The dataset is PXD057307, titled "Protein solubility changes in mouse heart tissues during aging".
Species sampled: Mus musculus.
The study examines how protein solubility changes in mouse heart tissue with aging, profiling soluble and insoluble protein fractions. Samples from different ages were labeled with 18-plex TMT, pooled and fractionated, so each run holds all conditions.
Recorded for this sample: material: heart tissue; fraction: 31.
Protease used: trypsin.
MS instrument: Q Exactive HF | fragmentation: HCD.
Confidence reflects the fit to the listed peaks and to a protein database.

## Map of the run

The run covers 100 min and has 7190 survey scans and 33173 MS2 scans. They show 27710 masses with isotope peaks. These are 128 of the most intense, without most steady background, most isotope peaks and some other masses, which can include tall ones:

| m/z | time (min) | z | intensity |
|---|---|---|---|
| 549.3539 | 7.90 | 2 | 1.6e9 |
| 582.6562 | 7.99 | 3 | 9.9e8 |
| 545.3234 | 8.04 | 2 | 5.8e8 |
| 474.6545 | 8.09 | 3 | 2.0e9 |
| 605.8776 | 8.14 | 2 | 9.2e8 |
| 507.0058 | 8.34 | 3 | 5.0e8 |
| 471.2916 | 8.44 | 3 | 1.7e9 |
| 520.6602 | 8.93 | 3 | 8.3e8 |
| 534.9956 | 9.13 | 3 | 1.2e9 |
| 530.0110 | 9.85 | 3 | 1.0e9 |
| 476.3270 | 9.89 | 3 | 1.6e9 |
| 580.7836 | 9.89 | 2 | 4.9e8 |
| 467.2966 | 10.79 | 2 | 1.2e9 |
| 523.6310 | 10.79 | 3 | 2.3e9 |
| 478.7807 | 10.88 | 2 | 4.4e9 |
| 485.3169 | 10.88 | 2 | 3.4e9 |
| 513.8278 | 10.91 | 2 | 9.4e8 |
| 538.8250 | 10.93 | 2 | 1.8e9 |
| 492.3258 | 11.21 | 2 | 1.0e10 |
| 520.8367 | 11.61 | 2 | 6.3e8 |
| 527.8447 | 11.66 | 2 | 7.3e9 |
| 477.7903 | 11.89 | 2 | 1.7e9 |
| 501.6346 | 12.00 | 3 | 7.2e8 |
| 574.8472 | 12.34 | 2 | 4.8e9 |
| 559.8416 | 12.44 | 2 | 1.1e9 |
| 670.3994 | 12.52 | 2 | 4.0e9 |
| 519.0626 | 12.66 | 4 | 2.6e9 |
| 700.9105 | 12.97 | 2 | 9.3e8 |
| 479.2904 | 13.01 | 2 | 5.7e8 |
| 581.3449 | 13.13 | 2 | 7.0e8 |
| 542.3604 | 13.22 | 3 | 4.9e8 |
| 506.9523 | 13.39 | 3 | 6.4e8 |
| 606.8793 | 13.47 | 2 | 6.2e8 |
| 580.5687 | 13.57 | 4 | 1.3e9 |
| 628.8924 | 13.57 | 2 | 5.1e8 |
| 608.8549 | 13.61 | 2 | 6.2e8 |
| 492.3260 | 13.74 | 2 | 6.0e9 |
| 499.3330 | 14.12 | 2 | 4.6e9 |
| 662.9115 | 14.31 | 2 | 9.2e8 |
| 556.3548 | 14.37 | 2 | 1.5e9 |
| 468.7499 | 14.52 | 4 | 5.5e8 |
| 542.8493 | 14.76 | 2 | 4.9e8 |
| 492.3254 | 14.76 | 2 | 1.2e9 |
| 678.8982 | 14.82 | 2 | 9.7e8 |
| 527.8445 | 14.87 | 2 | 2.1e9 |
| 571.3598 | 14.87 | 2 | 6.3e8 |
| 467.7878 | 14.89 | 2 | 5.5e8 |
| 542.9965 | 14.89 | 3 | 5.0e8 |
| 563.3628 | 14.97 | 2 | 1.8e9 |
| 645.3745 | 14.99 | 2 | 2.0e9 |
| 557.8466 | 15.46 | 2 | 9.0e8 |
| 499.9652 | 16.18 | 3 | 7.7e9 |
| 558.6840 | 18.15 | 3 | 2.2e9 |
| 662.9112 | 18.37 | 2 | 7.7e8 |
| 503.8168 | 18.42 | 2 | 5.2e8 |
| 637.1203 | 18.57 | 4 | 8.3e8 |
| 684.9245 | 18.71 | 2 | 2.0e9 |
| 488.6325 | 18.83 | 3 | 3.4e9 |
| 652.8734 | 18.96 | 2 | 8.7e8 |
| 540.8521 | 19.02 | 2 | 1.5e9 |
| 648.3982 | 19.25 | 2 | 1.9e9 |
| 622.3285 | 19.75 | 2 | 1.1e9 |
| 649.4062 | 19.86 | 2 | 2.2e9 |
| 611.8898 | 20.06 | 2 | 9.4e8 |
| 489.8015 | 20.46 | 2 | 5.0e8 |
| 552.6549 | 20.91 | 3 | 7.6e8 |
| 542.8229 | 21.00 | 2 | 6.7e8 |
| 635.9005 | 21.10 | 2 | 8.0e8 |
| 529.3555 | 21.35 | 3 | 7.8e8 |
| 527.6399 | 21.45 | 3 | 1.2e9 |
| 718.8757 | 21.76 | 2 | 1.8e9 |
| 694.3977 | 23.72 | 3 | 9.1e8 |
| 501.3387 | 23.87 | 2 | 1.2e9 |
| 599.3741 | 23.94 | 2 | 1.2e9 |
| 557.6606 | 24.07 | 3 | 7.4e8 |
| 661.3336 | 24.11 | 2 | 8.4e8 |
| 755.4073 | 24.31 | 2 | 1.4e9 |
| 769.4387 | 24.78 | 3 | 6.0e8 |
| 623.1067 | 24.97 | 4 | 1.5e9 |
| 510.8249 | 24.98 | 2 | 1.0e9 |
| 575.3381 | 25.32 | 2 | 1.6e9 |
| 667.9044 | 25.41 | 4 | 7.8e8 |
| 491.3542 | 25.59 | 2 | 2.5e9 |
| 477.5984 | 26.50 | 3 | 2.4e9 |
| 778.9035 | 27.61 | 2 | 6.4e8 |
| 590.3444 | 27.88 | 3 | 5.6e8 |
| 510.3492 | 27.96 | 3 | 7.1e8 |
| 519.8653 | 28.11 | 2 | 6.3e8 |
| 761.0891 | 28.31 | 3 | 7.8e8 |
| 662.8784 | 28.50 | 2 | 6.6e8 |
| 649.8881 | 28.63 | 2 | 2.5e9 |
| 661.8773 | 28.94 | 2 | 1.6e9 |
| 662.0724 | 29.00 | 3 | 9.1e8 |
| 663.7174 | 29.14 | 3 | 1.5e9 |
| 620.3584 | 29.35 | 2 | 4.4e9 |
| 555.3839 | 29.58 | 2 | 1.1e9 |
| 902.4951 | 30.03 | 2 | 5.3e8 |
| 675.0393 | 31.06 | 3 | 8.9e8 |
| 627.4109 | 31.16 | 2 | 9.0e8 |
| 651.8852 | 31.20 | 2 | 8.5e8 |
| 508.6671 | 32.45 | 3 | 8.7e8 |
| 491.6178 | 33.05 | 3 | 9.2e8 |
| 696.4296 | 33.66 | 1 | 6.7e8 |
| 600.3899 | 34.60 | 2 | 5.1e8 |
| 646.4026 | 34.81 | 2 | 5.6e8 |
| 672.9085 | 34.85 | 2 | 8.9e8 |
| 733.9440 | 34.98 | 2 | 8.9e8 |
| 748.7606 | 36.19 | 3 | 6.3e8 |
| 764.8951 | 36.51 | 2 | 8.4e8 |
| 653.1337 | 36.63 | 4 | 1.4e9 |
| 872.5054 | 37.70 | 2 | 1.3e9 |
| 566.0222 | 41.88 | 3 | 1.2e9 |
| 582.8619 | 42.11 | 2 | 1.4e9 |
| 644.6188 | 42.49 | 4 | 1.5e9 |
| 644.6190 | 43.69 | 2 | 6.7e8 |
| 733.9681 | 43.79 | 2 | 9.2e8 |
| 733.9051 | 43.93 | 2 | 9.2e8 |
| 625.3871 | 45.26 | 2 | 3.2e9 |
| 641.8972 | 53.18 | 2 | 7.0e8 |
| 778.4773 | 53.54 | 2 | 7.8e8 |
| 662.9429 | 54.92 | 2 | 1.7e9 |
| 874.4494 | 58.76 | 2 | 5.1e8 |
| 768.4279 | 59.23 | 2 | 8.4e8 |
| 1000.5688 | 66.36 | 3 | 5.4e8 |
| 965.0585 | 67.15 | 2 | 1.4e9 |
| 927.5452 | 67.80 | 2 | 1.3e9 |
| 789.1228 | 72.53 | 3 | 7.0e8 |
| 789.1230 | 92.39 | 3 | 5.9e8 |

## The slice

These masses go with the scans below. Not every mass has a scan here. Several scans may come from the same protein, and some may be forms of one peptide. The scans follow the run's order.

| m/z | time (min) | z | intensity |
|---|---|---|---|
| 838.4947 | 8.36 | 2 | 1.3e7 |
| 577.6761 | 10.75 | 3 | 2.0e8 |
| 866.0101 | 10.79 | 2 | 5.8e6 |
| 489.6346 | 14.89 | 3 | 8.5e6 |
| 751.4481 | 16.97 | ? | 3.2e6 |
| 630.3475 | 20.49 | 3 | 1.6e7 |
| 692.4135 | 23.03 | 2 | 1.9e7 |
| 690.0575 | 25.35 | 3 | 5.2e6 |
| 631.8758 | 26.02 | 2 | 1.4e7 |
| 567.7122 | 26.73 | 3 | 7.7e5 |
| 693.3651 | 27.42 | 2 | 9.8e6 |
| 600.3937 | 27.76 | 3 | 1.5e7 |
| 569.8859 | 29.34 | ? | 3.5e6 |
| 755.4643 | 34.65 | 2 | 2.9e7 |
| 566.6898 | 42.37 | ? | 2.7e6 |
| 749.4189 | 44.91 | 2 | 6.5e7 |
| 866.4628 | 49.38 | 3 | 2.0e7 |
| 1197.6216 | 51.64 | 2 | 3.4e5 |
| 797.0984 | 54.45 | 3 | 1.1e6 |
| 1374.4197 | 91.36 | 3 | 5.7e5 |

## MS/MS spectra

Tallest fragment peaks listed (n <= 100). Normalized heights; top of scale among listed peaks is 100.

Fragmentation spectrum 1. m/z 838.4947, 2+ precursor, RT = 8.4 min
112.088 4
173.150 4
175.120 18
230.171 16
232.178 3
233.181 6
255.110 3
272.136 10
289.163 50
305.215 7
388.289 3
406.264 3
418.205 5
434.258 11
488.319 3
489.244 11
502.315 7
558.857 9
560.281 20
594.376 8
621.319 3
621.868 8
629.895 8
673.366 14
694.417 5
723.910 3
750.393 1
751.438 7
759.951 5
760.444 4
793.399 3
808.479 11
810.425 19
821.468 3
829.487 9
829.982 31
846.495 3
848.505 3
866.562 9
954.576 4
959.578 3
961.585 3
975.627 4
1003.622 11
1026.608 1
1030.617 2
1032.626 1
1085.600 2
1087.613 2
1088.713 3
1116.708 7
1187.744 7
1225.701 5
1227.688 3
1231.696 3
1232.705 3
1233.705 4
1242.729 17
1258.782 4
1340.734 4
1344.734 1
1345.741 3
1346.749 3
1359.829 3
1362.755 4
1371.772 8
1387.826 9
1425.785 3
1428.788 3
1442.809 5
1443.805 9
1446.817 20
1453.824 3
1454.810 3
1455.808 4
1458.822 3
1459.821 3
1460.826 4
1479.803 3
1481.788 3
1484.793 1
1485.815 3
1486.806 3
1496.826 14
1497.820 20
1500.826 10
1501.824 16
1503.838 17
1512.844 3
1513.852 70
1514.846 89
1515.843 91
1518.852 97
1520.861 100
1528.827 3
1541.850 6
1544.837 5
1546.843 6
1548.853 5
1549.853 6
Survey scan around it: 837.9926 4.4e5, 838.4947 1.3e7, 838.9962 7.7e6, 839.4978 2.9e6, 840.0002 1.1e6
Annotation:
mz,ion
289.163,y(2)
829.982,p-NH3++
560.281,y(5)
810.425,y(7)
175.120,y(1)
1242.729,y(8)
673.366,y(6)
434.258,b(1)
489.244,y(4)
1003.622,b(3)
272.136,y(2)-NH3
829.487,p-H2O++
866.562,b(2)
558.857,b(4)++
1387.826,b(7)
594.376,b(5)++
621.868,y(8)++
629.895,b(6)++
1116.708,b(4)
305.215,intact tag
1187.744,b(5)
751.438,b(8)++
694.417,b(7)++
1225.701,y(8)-NH3
418.205,y(3)
1258.782,b(6)
975.627,a(3)
112.088,imm(R-NH3)
1359.829,a(7)
1088.713,a(4)
406.264,a(1)
793.399,y(7)-NH3
Shortlist:
* [+304.2071]-EK[+304.2071]HLAAENR | 0.99

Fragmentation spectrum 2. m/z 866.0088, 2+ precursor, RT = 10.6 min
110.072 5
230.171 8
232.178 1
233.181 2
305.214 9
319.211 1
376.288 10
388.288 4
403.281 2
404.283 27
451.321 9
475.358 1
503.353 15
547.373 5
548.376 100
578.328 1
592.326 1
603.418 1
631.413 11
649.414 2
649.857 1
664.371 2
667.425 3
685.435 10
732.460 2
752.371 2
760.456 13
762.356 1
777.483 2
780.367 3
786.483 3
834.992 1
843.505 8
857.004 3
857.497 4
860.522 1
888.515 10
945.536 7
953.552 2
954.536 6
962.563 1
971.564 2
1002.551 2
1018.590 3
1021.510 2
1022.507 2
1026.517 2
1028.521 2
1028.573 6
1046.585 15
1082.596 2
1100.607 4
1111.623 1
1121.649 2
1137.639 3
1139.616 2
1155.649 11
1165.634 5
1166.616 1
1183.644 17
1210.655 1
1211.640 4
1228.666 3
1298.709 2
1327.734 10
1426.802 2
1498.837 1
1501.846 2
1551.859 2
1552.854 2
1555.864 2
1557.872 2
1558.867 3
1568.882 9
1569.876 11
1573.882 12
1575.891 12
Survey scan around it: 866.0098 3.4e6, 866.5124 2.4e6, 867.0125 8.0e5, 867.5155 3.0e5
Annotation:
mz,ion
548.376,y(2)
404.283,b(1)
1183.644,b(8)
503.353,b(2)
1046.585,b(7)
760.456,b(4)
631.413,b(3)
1155.649,a(8)
376.288,a(1)
685.435,y(3)
888.515,b(5)
1327.734,y(9)
305.214,intact tag
451.321,y(1)
843.505,y(5)
945.536,b(6)
1028.573,b(7)-H2O
954.536,y(6)-NH3
110.072,imm(H)
1165.634,b(8)-H2O
1100.607,y(7)
1211.640,y(8)-NH3
857.497,p-NH3++
1228.666,y(8)
857.004,p-H2O++
1018.590,a(7)
667.425,y(3)-H2O
786.483,y(4)
732.460,a(4)
953.552,y(6)-H2O
664.371,y(9)++
971.564,y(6)
1082.596,y(7)-H2O
592.326,b(8)++
1166.616,b(8)-NH3
475.358,a(2)
603.418,a(3)
860.522,a(5)
1210.655,y(8)-H2O
Shortlist:
* [+304.2071]-VVQEQGTHPK[+304.2071] | 0.99

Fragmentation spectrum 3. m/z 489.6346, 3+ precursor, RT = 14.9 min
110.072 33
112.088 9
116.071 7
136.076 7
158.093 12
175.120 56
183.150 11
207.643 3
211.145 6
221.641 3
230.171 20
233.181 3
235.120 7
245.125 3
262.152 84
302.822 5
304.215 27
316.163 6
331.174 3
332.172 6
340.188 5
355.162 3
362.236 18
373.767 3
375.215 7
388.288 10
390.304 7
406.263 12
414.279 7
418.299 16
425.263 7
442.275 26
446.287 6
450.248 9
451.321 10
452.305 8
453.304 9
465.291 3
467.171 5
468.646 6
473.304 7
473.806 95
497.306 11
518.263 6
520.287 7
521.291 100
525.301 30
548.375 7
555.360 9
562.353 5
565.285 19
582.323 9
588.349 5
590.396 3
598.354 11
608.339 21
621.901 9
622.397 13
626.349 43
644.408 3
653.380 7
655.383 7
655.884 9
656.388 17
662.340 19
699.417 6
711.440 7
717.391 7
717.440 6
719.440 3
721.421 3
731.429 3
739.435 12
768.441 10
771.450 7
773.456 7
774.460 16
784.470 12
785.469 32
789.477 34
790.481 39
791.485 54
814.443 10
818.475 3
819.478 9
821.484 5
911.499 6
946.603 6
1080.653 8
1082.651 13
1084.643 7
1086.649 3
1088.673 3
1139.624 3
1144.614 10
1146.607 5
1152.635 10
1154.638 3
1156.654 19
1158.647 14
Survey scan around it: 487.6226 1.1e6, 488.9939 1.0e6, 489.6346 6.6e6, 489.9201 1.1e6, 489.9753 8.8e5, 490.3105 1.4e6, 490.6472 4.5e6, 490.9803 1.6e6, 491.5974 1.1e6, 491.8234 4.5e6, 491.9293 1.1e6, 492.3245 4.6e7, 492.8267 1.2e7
Annotation:
mz,ion
521.291,b(2)
473.806,y(5)++
175.120,y(1)
304.215,y(2)++
406.263,b(1)
158.093,y(1)-NH3
112.088,imm(R-NH3)
946.603,y(5)
340.188,int PLE
590.396,y(2)-NH3
465.291,y(5)-NH3++
719.440,y(3)-NH3
731.429,b(4)
Shortlist:
* [+304.2071]-TDPLEK[+304.2071]R | 0.95

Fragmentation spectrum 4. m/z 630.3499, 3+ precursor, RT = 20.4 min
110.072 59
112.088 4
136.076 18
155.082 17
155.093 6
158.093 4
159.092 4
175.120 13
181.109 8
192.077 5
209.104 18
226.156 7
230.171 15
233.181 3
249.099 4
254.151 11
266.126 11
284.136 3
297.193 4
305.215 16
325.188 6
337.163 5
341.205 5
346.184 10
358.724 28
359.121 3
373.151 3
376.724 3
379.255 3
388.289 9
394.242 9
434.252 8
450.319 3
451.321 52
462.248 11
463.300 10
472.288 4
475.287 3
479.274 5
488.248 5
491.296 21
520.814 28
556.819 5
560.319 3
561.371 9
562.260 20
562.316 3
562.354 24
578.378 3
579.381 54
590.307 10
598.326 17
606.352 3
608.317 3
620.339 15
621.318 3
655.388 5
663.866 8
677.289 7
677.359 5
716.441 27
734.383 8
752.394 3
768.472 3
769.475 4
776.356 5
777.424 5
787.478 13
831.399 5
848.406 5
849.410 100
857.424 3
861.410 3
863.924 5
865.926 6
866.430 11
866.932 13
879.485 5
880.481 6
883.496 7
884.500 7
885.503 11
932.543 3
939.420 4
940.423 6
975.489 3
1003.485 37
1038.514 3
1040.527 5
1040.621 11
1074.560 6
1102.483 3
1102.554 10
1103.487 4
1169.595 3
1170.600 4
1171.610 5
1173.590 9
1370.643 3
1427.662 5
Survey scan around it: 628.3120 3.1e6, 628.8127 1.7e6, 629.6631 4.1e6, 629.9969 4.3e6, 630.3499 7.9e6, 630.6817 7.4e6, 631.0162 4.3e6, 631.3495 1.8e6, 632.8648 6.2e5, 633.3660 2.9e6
Annotation:
mz,ion
849.410,b(5)
110.072,imm(H)
579.381,y(2)
451.321,y(1)
1003.485,b(7)
520.814,y(7)++
358.724,y(3)++
716.441,y(3)
562.354,y(2)-NH3
491.296,b(1)
209.104,int AH
155.082,int PG
598.326,y(9)-NH3++
305.215,intact tag
620.339,b(2)
787.478,y(4)
254.151,int PGV
266.126,int HQ
462.248,int PGVAH
1040.621,y(7)
590.307,int PGVAHQ
463.300,a(1)
1102.554,b(8)
1173.590,b(9)
561.371,y(2)-H2O
394.242,y(4)++
181.109,int AH-CO
734.383,b(4)
325.188,int PGVA
1074.560,a(8)
337.163,int AHQ
831.399,b(5)-H2O
677.359,b(3)
159.092,imm(W)
472.288,y(6)++
975.489,a(7)
359.121,int EGGD
Shortlist:
* [+304.2071]-WEGGDPGVAHQK[+304.2071] | 0.99
Likely co-fragmented peptide: [+304.2071]-RGPGLYYVDSEGNR (3+, m/z 629.66): y(1) 175.120, y(3) 346.184, y(5) 562.260, y(6) 677.289, y(7) 776.356, y(8) 939.420, y(9) 1102.483

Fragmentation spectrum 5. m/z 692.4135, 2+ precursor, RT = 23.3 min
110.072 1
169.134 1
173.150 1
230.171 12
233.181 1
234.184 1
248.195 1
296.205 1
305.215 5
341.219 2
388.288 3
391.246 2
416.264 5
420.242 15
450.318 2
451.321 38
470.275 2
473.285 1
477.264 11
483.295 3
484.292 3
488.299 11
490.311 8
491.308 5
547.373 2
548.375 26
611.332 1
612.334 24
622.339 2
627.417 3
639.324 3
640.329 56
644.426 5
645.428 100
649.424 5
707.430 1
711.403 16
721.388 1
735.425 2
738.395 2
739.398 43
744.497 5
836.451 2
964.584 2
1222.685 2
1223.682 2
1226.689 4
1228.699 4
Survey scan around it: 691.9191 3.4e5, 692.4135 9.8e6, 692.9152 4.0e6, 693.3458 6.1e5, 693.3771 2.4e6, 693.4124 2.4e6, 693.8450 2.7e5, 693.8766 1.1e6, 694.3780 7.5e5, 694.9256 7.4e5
Annotation:
mz,ion
645.428,y(3)
640.329,b(3)
739.398,b(4)
451.321,y(1)
548.375,y(2)
612.334,a(3)
711.403,a(4)
420.242,b(1)
477.264,b(2)
305.215,intact tag
744.497,y(4)
627.417,y(3)-H2O
964.584,y(6)
836.451,b(5)
721.388,b(4)-H2O
Shortlist:
* [+304.2071]-DGYVPPK[+304.2071] | 0.99

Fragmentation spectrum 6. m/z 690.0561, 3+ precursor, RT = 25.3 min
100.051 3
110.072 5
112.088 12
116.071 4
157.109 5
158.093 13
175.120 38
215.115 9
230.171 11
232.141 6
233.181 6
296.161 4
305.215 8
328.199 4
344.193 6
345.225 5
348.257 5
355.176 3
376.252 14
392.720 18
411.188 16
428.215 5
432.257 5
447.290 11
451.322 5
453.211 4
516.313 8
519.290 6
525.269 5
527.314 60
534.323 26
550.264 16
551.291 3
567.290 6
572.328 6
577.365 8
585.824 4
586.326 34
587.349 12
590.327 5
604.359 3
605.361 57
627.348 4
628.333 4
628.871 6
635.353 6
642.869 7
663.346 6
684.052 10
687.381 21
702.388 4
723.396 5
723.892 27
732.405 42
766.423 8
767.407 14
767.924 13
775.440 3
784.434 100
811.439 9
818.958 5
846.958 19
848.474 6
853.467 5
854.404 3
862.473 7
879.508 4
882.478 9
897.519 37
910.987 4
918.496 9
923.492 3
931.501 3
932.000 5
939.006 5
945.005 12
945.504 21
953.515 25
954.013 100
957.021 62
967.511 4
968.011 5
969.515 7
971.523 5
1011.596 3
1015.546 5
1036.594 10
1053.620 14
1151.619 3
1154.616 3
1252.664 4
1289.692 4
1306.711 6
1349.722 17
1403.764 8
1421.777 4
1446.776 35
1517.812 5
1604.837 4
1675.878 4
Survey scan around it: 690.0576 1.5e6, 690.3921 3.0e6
Annotation:
mz,ion
784.434,y(8)
527.314,y(10)++
605.361,b(4)
732.405,y(14)++
175.120,y(1)
897.519,y(9)
1446.776,y(14)-NH3
586.326,b(9)++
723.892,y(14)-NH3++
534.323,b(3)
687.381,y(7)
846.958,y(17)++
392.720,y(8)++
1349.722,y(13)-NH3
411.188,int PPTD
767.407,y(8)-NH3
376.252,b(1)
1053.620,y(10)
158.093,y(1)-NH3
767.924,y(15)++
112.088,imm(R-NH3)
587.349,b(4)-H2O
447.290,b(2)
1036.594,y(10)-NH3
684.052,p-H2O+++
811.439,y(16)++
215.115,y(2)-NH3
305.215,intact tag
766.423,y(8)-H2O
516.313,b(3)-H2O
577.365,a(4)
862.473,b(15)++
642.869,b(10)++
344.193,y(7)++
635.353,y(12)++
232.141,y(2)
519.290,y(5)
567.290,int PPTDR
348.257,a(1)
818.958,b(14)++
853.467,b(15)-H2O++
1015.546,b(8)
157.109,y(1)-H2O
345.225,y(3)
432.257,y(4)
1517.812,y(15)-NH3
723.396,y(14)-H2O++
939.006,b(17)-NH3++
590.327,y(6)
879.508,y(9)-H2O
1675.878,y(17)-NH3
1604.837,y(16)-NH3
328.199,y(3)-NH3
1252.664,y(12)-NH3
296.161,int PPT
1151.619,y(11)-NH3
775.440,b(13)++
1154.616,b(9)-NH3
Shortlist:
* [+304.2071]-AASAPPTDRLPPASSLGR | 0.99

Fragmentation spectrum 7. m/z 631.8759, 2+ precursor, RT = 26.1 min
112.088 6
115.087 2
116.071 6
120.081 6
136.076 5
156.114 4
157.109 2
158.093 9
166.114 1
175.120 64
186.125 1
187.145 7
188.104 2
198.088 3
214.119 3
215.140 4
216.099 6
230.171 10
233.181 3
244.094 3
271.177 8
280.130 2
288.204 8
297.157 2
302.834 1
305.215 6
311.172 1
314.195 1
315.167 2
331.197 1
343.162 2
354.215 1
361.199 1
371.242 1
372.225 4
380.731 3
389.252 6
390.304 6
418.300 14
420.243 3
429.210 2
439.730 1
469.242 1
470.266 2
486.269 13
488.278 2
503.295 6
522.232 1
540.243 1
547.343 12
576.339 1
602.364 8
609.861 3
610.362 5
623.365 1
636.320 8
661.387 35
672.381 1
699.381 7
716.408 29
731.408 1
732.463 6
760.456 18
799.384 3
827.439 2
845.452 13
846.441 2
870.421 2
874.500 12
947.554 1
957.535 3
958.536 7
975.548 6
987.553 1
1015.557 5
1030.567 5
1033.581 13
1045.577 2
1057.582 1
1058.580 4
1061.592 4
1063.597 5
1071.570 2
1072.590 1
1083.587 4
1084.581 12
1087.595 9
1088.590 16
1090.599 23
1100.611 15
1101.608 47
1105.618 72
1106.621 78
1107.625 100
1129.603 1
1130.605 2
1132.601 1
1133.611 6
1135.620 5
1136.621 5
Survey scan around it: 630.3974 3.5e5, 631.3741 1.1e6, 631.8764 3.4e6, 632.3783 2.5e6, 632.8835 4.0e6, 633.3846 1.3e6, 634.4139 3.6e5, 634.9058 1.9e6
Annotation:
mz,ion
175.120,y(1)
661.387,b(3)
716.408,y(6)
760.456,b(4)
418.300,b(1)
486.269,y(4)-NH3
845.452,y(7)
547.343,b(2)
874.500,b(5)
158.093,y(1)-NH3
271.177,y(2)-NH3
602.364,y(5)
288.204,y(2)
699.381,y(6)-NH3
503.295,y(4)
112.088,imm(R-NH3)
305.215,intact tag
732.463,a(4)
390.304,a(1)
389.252,y(3)
975.548,b(6)
372.225,y(3)-NH3
957.535,b(6)-H2O
429.210,int NVNT
827.439,y(7)-H2O
297.157,int VNT-H2O
157.109,y(1)-H2O
343.162,int ENV
315.167,int VNT
947.554,a(6)
623.365,p-NH3++
371.242,y(3)-H2O
Shortlist:
* [+304.2071]-LENVNTLR | 0.99

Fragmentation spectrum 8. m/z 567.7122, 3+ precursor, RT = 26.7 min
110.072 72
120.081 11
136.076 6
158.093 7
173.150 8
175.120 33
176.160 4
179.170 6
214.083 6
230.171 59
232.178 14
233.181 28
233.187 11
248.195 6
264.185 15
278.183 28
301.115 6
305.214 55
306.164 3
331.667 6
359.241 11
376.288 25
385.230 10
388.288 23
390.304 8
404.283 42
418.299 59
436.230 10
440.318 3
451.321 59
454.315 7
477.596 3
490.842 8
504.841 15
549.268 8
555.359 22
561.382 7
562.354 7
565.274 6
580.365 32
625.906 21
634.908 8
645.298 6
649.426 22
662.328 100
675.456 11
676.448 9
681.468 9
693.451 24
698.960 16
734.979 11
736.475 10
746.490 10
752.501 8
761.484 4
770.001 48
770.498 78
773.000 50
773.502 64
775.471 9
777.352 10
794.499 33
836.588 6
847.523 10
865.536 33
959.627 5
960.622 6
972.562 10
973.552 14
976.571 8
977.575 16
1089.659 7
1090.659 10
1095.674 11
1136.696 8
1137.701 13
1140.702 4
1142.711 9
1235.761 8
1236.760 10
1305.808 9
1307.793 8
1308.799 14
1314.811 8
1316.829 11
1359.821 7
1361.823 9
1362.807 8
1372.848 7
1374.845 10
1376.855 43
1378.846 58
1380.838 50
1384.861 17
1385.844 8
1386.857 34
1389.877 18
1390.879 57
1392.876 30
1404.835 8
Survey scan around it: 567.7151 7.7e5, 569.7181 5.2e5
Annotation:
mz,ion
451.321,y(1)
305.214,intact tag
404.283,b(1)
794.499,y(4)
865.536,y(5)
580.365,y(2)
376.288,a(1)
693.451,y(3)
649.426,y(6)++
625.906,b(6)++
504.841,b(4)++
847.523,y(5)-H2O
561.382,b(5)++
454.315,b(3)++
562.354,y(2)-H2O
836.588,b(2)
Shortlist:
* [+304.2071]-VK[+304.2071]ATLEK[+304.2071] | 0.99

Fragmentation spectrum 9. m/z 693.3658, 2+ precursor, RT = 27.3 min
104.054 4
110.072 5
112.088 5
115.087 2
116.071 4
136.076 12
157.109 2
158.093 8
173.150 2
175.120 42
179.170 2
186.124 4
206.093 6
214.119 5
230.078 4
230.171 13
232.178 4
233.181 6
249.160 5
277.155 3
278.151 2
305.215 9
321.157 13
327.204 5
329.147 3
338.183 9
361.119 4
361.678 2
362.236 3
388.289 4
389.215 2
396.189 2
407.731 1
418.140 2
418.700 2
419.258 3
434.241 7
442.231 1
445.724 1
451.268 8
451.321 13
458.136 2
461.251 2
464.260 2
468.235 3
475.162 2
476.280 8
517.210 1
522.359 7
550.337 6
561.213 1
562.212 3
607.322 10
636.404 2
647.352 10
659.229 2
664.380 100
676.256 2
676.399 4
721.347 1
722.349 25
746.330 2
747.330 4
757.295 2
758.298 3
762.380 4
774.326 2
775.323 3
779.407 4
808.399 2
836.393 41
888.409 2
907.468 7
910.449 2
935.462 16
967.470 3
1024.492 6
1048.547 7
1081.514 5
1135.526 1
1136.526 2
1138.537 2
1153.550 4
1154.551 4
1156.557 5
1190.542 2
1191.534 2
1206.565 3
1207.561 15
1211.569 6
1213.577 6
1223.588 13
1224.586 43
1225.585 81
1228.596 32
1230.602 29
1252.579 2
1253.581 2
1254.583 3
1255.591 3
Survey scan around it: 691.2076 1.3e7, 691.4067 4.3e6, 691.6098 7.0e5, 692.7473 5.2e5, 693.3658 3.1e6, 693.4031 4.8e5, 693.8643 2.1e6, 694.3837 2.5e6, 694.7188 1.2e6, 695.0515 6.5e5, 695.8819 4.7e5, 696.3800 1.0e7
Annotation:
mz,ion
664.380,y(5)
175.120,y(1)
836.393,b(6)
722.349,b(5)
935.462,b(7)
321.157,y(2)-NH3
136.076,imm(Y)
607.322,b(4)
647.352,y(5)-NH3
305.215,intact tag
338.183,y(2)
158.093,y(1)-NH3
451.268,y(3)
476.280,b(3)
907.468,a(7)
434.241,y(3)-NH3
1048.547,b(8)
550.337,y(4)
1024.492,y(9)
327.204,int NVL
214.119,int NV
249.160,int LY-CO
112.088,imm(R-NH3)
230.078,int DN
762.380,y(6)-NH3
186.124,int NV-CO
361.119,int MDN
779.407,y(6)
104.054,imm(M)
362.236,b(1)
419.258,b(2)
967.470,y(8)
329.147,int DNV
277.155,int LY
418.140,int GMDN
808.399,a(6)
910.449,y(7)
157.109,y(1)-H2O
442.231,int DNVL
Shortlist:
* [+304.2071]-GGGMDNVLYR | 0.99

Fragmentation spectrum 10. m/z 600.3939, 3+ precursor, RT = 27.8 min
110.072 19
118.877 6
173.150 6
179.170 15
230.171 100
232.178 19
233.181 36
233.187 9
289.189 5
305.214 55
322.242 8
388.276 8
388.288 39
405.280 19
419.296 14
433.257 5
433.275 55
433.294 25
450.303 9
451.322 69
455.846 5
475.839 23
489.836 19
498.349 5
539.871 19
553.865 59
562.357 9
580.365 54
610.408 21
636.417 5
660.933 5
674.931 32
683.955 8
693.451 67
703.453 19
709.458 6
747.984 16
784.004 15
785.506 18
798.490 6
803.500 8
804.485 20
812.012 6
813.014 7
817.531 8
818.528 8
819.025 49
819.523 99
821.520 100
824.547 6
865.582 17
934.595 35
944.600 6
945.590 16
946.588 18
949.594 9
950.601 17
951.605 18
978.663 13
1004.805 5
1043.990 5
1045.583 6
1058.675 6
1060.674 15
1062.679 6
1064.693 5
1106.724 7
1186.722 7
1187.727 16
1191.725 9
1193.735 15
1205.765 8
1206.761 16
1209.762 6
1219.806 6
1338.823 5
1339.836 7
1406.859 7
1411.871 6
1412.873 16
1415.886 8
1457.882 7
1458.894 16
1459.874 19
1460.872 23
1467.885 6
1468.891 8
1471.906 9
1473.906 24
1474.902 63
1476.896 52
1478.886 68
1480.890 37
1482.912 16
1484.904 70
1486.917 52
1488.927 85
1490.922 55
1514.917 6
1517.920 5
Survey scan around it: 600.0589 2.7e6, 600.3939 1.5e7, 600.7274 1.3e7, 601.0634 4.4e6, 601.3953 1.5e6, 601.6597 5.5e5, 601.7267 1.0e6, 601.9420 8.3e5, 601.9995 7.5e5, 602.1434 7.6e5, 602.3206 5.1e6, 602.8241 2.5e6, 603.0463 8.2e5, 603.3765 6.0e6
Annotation:
mz,ion
451.322,y(1)
693.451,y(3)
553.865,b(4)++
305.214,intact tag
433.275,b(1)
580.365,y(2)
934.595,y(5)
674.931,b(6)++
433.294,b(2)++
610.408,b(5)++
804.485,y(4)-NH3
405.280,a(1)
489.836,b(3)++
865.582,b(2)
978.663,b(3)
562.357,y(2)-H2O
683.955,y(6)++
803.500,y(4)-H2O
1106.724,b(4)
1219.806,b(5)
Shortlist:
* [+304.2071]-QK[+304.2071]LQLEK[+304.2071] | 0.99

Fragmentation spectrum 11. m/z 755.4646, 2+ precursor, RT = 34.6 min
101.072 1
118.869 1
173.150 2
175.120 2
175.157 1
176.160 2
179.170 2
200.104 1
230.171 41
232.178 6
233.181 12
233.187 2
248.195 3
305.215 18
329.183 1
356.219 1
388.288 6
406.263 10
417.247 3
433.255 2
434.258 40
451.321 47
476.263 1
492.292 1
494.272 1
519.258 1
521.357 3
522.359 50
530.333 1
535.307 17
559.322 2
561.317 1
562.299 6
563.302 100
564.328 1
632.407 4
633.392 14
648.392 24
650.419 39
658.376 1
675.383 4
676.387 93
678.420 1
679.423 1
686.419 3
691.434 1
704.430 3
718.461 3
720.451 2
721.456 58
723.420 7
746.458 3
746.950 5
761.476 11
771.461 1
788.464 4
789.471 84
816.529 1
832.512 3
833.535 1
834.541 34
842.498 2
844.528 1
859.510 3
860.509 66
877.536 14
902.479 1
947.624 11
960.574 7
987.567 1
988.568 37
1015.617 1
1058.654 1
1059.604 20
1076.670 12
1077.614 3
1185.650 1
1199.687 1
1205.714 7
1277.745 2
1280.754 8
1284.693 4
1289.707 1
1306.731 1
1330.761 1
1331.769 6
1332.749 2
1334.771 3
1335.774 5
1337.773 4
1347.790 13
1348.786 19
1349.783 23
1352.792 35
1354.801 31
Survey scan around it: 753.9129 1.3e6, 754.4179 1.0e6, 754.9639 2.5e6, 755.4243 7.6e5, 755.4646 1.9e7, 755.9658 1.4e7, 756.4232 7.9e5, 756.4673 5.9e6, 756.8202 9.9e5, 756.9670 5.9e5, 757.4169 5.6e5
Annotation:
mz,ion
563.302,b(2)
676.387,b(3)
789.471,b(4)
860.509,b(5)
721.456,y(4)
522.359,y(2)
451.321,y(1)
434.258,b(1)
650.419,y(3)
988.568,b(6)
834.541,y(5)
648.392,a(3)
1059.604,b(7)
305.215,intact tag
535.307,a(2)
633.392,y(3)-NH3
1076.670,y(7)
761.476,a(4)
947.624,y(6)
406.263,a(1)
960.574,a(6)
746.950,p-NH3++
632.407,y(3)-H2O
832.512,a(5)
746.458,p-H2O++
704.430,y(4)-NH3
842.498,b(5)-H2O
771.461,b(4)-H2O
356.219,int EIL
1058.654,y(7)-H2O
200.104,int AQ
101.072,imm(Q)
658.376,b(3)-H2O
Shortlist:
* [+304.2071]-EEILAQAK[+304.2071] | 0.99

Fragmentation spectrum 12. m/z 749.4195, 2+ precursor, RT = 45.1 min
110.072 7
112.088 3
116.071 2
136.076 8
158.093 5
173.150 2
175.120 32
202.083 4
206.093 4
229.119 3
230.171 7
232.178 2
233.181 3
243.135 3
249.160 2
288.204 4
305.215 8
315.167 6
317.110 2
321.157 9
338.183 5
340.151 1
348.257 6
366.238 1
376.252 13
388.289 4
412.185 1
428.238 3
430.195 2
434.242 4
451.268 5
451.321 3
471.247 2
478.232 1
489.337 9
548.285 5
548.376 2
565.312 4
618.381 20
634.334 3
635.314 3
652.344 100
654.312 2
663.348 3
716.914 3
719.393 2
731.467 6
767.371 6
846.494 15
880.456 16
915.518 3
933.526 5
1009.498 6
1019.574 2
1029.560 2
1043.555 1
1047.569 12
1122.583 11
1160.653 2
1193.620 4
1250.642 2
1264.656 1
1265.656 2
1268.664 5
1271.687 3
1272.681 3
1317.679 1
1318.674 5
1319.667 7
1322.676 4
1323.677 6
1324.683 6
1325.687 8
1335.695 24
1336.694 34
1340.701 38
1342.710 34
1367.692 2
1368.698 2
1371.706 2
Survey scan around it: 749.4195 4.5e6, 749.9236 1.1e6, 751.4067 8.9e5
Annotation:
mz,ion
652.344,y(5)
175.120,y(1)
618.381,b(3)
880.456,y(7)
846.494,b(5)
376.252,b(1)
1047.569,b(7)
1122.583,y(9)
321.157,y(2)-NH3
489.337,b(2)
305.215,intact tag
136.076,imm(Y)
767.371,y(6)
315.167,int SNL
348.257,a(1)
1009.498,y(8)
731.467,b(4)
158.093,y(1)-NH3
548.285,y(4)-NH3
451.268,y(3)
933.526,b(6)
338.183,y(2)
202.083,int SN
565.312,y(4)
434.242,y(3)-NH3
112.088,imm(R-NH3)
635.314,y(5)-NH3
634.334,y(5)-H2O
243.135,int LE
229.119,int LD
915.518,b(6)-H2O
1160.653,b(8)
317.110,int DSN
1019.574,a(7)
430.195,int LDSN
1029.560,b(7)-H2O
471.247,int LELD
478.232,int SNLY
Shortlist:
* [+304.2071]-ALELDSNLYR | 0.99

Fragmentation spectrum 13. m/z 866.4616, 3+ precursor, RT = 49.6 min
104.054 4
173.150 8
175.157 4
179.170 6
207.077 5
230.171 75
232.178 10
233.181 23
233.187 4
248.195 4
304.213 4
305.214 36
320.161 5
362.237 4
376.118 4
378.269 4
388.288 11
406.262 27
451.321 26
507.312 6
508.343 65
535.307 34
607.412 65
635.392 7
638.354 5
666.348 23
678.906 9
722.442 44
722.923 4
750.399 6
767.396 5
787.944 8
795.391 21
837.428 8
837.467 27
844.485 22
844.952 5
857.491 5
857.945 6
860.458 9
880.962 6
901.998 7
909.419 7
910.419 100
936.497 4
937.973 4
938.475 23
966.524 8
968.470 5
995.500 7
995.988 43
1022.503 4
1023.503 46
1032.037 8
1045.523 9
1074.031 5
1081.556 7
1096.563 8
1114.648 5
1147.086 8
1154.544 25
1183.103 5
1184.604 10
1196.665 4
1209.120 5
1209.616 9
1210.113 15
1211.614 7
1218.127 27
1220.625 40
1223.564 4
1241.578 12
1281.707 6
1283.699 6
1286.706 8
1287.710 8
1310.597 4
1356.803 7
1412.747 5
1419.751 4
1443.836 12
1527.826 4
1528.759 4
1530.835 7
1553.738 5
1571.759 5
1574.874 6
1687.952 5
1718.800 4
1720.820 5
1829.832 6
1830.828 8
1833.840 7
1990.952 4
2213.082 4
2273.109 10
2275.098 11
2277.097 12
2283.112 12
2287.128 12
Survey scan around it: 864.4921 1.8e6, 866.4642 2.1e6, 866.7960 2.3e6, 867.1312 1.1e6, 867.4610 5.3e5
Annotation:
mz,ion
910.419,b(5)
607.412,y(3)
508.343,y(2)
1023.503,b(6)
722.442,y(4)
995.988,b(12)++
305.214,intact tag
535.307,b(2)
837.467,y(5)
406.262,b(1)
451.321,y(1)
1154.544,b(7)
938.475,b(11)++
666.348,b(3)
844.485,y(10)++
795.391,b(4)
1241.578,b(8)
1443.836,y(8)
678.906,y(7)++
1045.523,b(13)++
860.458,p-H2O+++
787.944,y(9)++
966.524,y(12)++
1032.037,y(13)++
1096.563,y(14)++
901.998,y(11)++
1356.803,y(7)
635.392,y(6)++
880.962,b(10)++
1574.874,y(9)
750.399,int SK[+304.2071]DD
507.312,a(2)
638.354,a(3)
1074.031,b(14)++
767.396,a(4)
1687.952,y(10)
1990.952,b(12)
1223.564,b(8)-H2O
104.054,imm(M)
378.269,a(1)
1310.597,b(9)-H2O
376.118,int MED
304.213,y(3)++
Shortlist:
* [+304.2071]-TEMEDLMSSK[+304.2071]DDVGK[+304.2071] | 0.99

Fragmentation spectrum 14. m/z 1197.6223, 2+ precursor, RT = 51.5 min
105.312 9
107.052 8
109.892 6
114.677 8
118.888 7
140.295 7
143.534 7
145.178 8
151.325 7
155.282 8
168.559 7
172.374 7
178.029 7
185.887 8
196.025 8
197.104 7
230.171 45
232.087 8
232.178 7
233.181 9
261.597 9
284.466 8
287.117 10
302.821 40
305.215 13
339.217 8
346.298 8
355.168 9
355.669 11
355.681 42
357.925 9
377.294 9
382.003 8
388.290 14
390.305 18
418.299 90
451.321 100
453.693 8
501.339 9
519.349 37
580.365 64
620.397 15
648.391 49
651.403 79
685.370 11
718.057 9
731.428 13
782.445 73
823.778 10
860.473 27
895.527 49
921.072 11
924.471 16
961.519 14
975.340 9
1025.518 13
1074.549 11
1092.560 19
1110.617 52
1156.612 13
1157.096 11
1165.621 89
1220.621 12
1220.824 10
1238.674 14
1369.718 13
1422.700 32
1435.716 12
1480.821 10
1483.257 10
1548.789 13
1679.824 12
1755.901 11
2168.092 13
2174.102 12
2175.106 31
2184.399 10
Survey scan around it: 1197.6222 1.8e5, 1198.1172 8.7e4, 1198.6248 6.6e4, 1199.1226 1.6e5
Annotation:
mz,ion
451.321,y(1)
418.299,b(1)
1165.621,p-CH4SO++
651.403,y(3)
782.445,y(4)
580.365,y(2)
1110.617,y(7)
648.391,b(3)
895.527,y(5)
519.349,b(2)
860.473,b(5)-CH4SO
1092.560,b(7)-CH4SO
390.305,a(1)
924.471,b(5)
620.397,a(3)
961.519,b(6)-CH4SO
1238.674,y(8)
731.428,b(4)-CH4SO
305.215,intact tag
1025.518,b(6)
1369.718,y(9)
1548.789,b(11)-CH4SO
1220.621,b(8)-CH4SO
1435.716,b(10)-CH4SO
501.339,b(2)-H2O
Shortlist:
* [+304.2071]-LTEM[+15.9949]ETMQSQLMAEK[+304.2071] | 0.99

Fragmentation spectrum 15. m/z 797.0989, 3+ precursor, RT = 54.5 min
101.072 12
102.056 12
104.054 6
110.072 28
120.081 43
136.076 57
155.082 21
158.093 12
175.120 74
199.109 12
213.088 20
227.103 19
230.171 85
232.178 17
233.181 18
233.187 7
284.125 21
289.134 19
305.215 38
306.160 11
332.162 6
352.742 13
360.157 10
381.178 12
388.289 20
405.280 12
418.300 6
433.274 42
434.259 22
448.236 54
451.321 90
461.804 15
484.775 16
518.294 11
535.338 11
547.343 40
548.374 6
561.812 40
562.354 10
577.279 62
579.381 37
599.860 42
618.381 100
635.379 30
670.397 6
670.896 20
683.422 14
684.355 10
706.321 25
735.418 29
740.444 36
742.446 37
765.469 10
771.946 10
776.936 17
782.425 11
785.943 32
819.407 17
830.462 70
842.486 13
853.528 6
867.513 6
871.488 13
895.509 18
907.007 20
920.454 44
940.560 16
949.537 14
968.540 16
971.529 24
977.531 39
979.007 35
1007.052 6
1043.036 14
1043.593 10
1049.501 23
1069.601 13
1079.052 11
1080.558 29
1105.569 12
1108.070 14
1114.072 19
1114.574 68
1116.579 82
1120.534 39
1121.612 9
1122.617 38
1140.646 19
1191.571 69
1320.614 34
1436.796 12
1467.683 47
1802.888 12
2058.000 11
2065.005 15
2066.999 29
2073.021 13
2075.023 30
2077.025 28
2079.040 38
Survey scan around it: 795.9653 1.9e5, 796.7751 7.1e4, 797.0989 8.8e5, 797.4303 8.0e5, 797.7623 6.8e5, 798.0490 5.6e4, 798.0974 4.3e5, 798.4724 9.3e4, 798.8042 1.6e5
Annotation:
mz,ion
175.120,y(1)
1191.571,y(11)
577.279,y(5)
448.236,y(4)
1467.683,y(13)
920.454,y(8)
120.081,imm(F)
599.860,b(5)++
433.274,b(1)
1120.534,y(10)
305.215,intact tag
979.007,y(15)++
1320.614,y(12)
785.943,b(9)++
635.379,b(6)++
735.418,b(8)++
706.321,y(6)
971.529,b(12)++
1049.501,y(9)
670.896,b(7)++
907.007,b(11)++
289.134,y(2)-NH3
819.407,y(7)
776.936,b(9)-H2O++
461.804,b(3)++
842.486,b(10)++
405.280,a(1)
101.072,imm(Q)
102.056,imm(E)
158.093,y(1)-NH3
535.338,b(4)++
306.160,y(2)
1007.052,b(13)++
104.054,imm(M)
Shortlist:
* [+304.2071]-QGK[+304.2071]FEAAETLEEAAMR | 0.99

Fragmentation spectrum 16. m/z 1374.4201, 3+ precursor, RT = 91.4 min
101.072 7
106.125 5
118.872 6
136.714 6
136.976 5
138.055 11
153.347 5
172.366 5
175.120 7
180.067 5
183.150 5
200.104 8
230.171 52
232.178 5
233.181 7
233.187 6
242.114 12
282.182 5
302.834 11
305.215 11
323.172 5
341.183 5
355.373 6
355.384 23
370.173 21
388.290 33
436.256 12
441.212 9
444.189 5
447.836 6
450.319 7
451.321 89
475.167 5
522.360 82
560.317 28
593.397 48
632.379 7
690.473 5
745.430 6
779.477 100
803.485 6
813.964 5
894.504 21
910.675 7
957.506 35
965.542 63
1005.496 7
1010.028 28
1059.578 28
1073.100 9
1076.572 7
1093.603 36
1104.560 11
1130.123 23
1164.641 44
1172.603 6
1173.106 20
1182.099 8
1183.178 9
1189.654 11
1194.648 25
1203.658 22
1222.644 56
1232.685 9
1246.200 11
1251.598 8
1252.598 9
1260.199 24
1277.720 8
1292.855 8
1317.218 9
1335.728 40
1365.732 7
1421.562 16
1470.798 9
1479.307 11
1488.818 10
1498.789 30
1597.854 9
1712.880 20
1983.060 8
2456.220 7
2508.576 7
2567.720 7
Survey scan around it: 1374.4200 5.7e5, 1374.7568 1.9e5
Annotation:
mz,ion
779.477,y(4)
451.321,y(1)
522.360,y(2)
965.542,y(6)
1222.644,b(8)
593.397,y(3)
1164.641,y(8)
1335.728,b(9)
1093.603,y(7)
1498.789,b(10)
1059.578,b(7)
1194.648,b(15)-H2O++
1260.199,b(16)++
1130.123,b(14)++
1203.658,b(15)++
894.504,y(5)
370.173,b(3)
1712.880,b(12)
242.114,b(2)
305.215,intact tag
1479.307,b(20)++
1488.818,y(11)
1470.798,y(11)-H2O
1073.100,b(13)++
441.212,b(4)
1597.854,b(11)
1317.218,b(17)++
200.104,int QA
1277.720,y(9)
1076.572,y(7)-NH3
101.072,imm(Q)
1365.732,b(18)-NH3++
282.182,int PLA
444.189,int ADWA
Shortlist:
* [+42.0106]-AQQAADK[+304.2071]YLYVDK[+304.2071]NFINNPLAQADWAAK[+304.2071] | 0.99

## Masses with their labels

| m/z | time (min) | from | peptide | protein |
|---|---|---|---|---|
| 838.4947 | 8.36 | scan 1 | [+304.2071]-EK[+304.2071]HLAAENR | Myh9 |
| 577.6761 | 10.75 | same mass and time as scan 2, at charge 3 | [+304.2071]-VVQEQGTHPK[+304.2071] | Myh9 |
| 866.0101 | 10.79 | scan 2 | [+304.2071]-VVQEQGTHPK[+304.2071] | Myh9 |
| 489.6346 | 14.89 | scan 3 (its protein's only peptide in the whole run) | [+304.2071]-TDPLEK[+304.2071]R | Dpf2 (rests on one peptide) |
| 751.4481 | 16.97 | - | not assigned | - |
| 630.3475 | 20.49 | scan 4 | [+304.2071]-WEGGDPGVAHQK[+304.2071] | Hspa12b |
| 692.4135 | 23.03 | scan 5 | [+304.2071]-DGYVPPK[+304.2071] | Coro1a |
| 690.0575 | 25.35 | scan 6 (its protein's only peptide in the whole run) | [+304.2071]-AASAPPTDRLPPASSLGR | Prob1 (rests on one peptide) |
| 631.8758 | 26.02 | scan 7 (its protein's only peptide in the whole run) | [+304.2071]-LENVNTLR | Nub1 (rests on one peptide) |
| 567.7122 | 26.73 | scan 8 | [+304.2071]-VK[+304.2071]ATLEK[+304.2071] | Myh9 |
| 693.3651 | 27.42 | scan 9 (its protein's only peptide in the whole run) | [+304.2071]-GGGMDNVLYR | Cox7a1 (rests on one peptide) |
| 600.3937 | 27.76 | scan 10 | [+304.2071]-QK[+304.2071]LQLEK[+304.2071] | Myh9 (or a close relative) |
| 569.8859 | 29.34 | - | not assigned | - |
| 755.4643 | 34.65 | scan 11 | [+304.2071]-EEILAQAK[+304.2071] | Myh9 |
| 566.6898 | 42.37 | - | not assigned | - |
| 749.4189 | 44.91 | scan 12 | [+304.2071]-ALELDSNLYR | Myh9 |
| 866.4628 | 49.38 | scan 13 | [+304.2071]-TEMEDLMSSK[+304.2071]DDVGK[+304.2071] | Myh9 |
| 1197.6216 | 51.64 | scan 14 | [+304.2071]-LTEM[+15.9949]ETMQSQLMAEK[+304.2071] | Myh9 |
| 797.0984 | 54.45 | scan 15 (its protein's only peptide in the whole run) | [+304.2071]-QGK[+304.2071]FEAAETLEEAAMR | Klc1 (rests on one peptide) |
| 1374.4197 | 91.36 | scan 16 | [+42.0106]-AQQAADK[+304.2071]YLYVDK[+304.2071]NFINNPLAQADWAAK[+304.2071] | Myh9 |

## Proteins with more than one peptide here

- Scans 1, 2, 8, 10, 11, 12, 13, 14 and 16: 9 peptides of Myosin-9 (Myh9, Q8VDD5). These scans cover residues 2-29, 546-555, 746-755, 859-882, 960-966, 1211-1217, 1504-1518 and 1662-1669 of its 1960 residues. 1 of the peptides could also come from a close relative.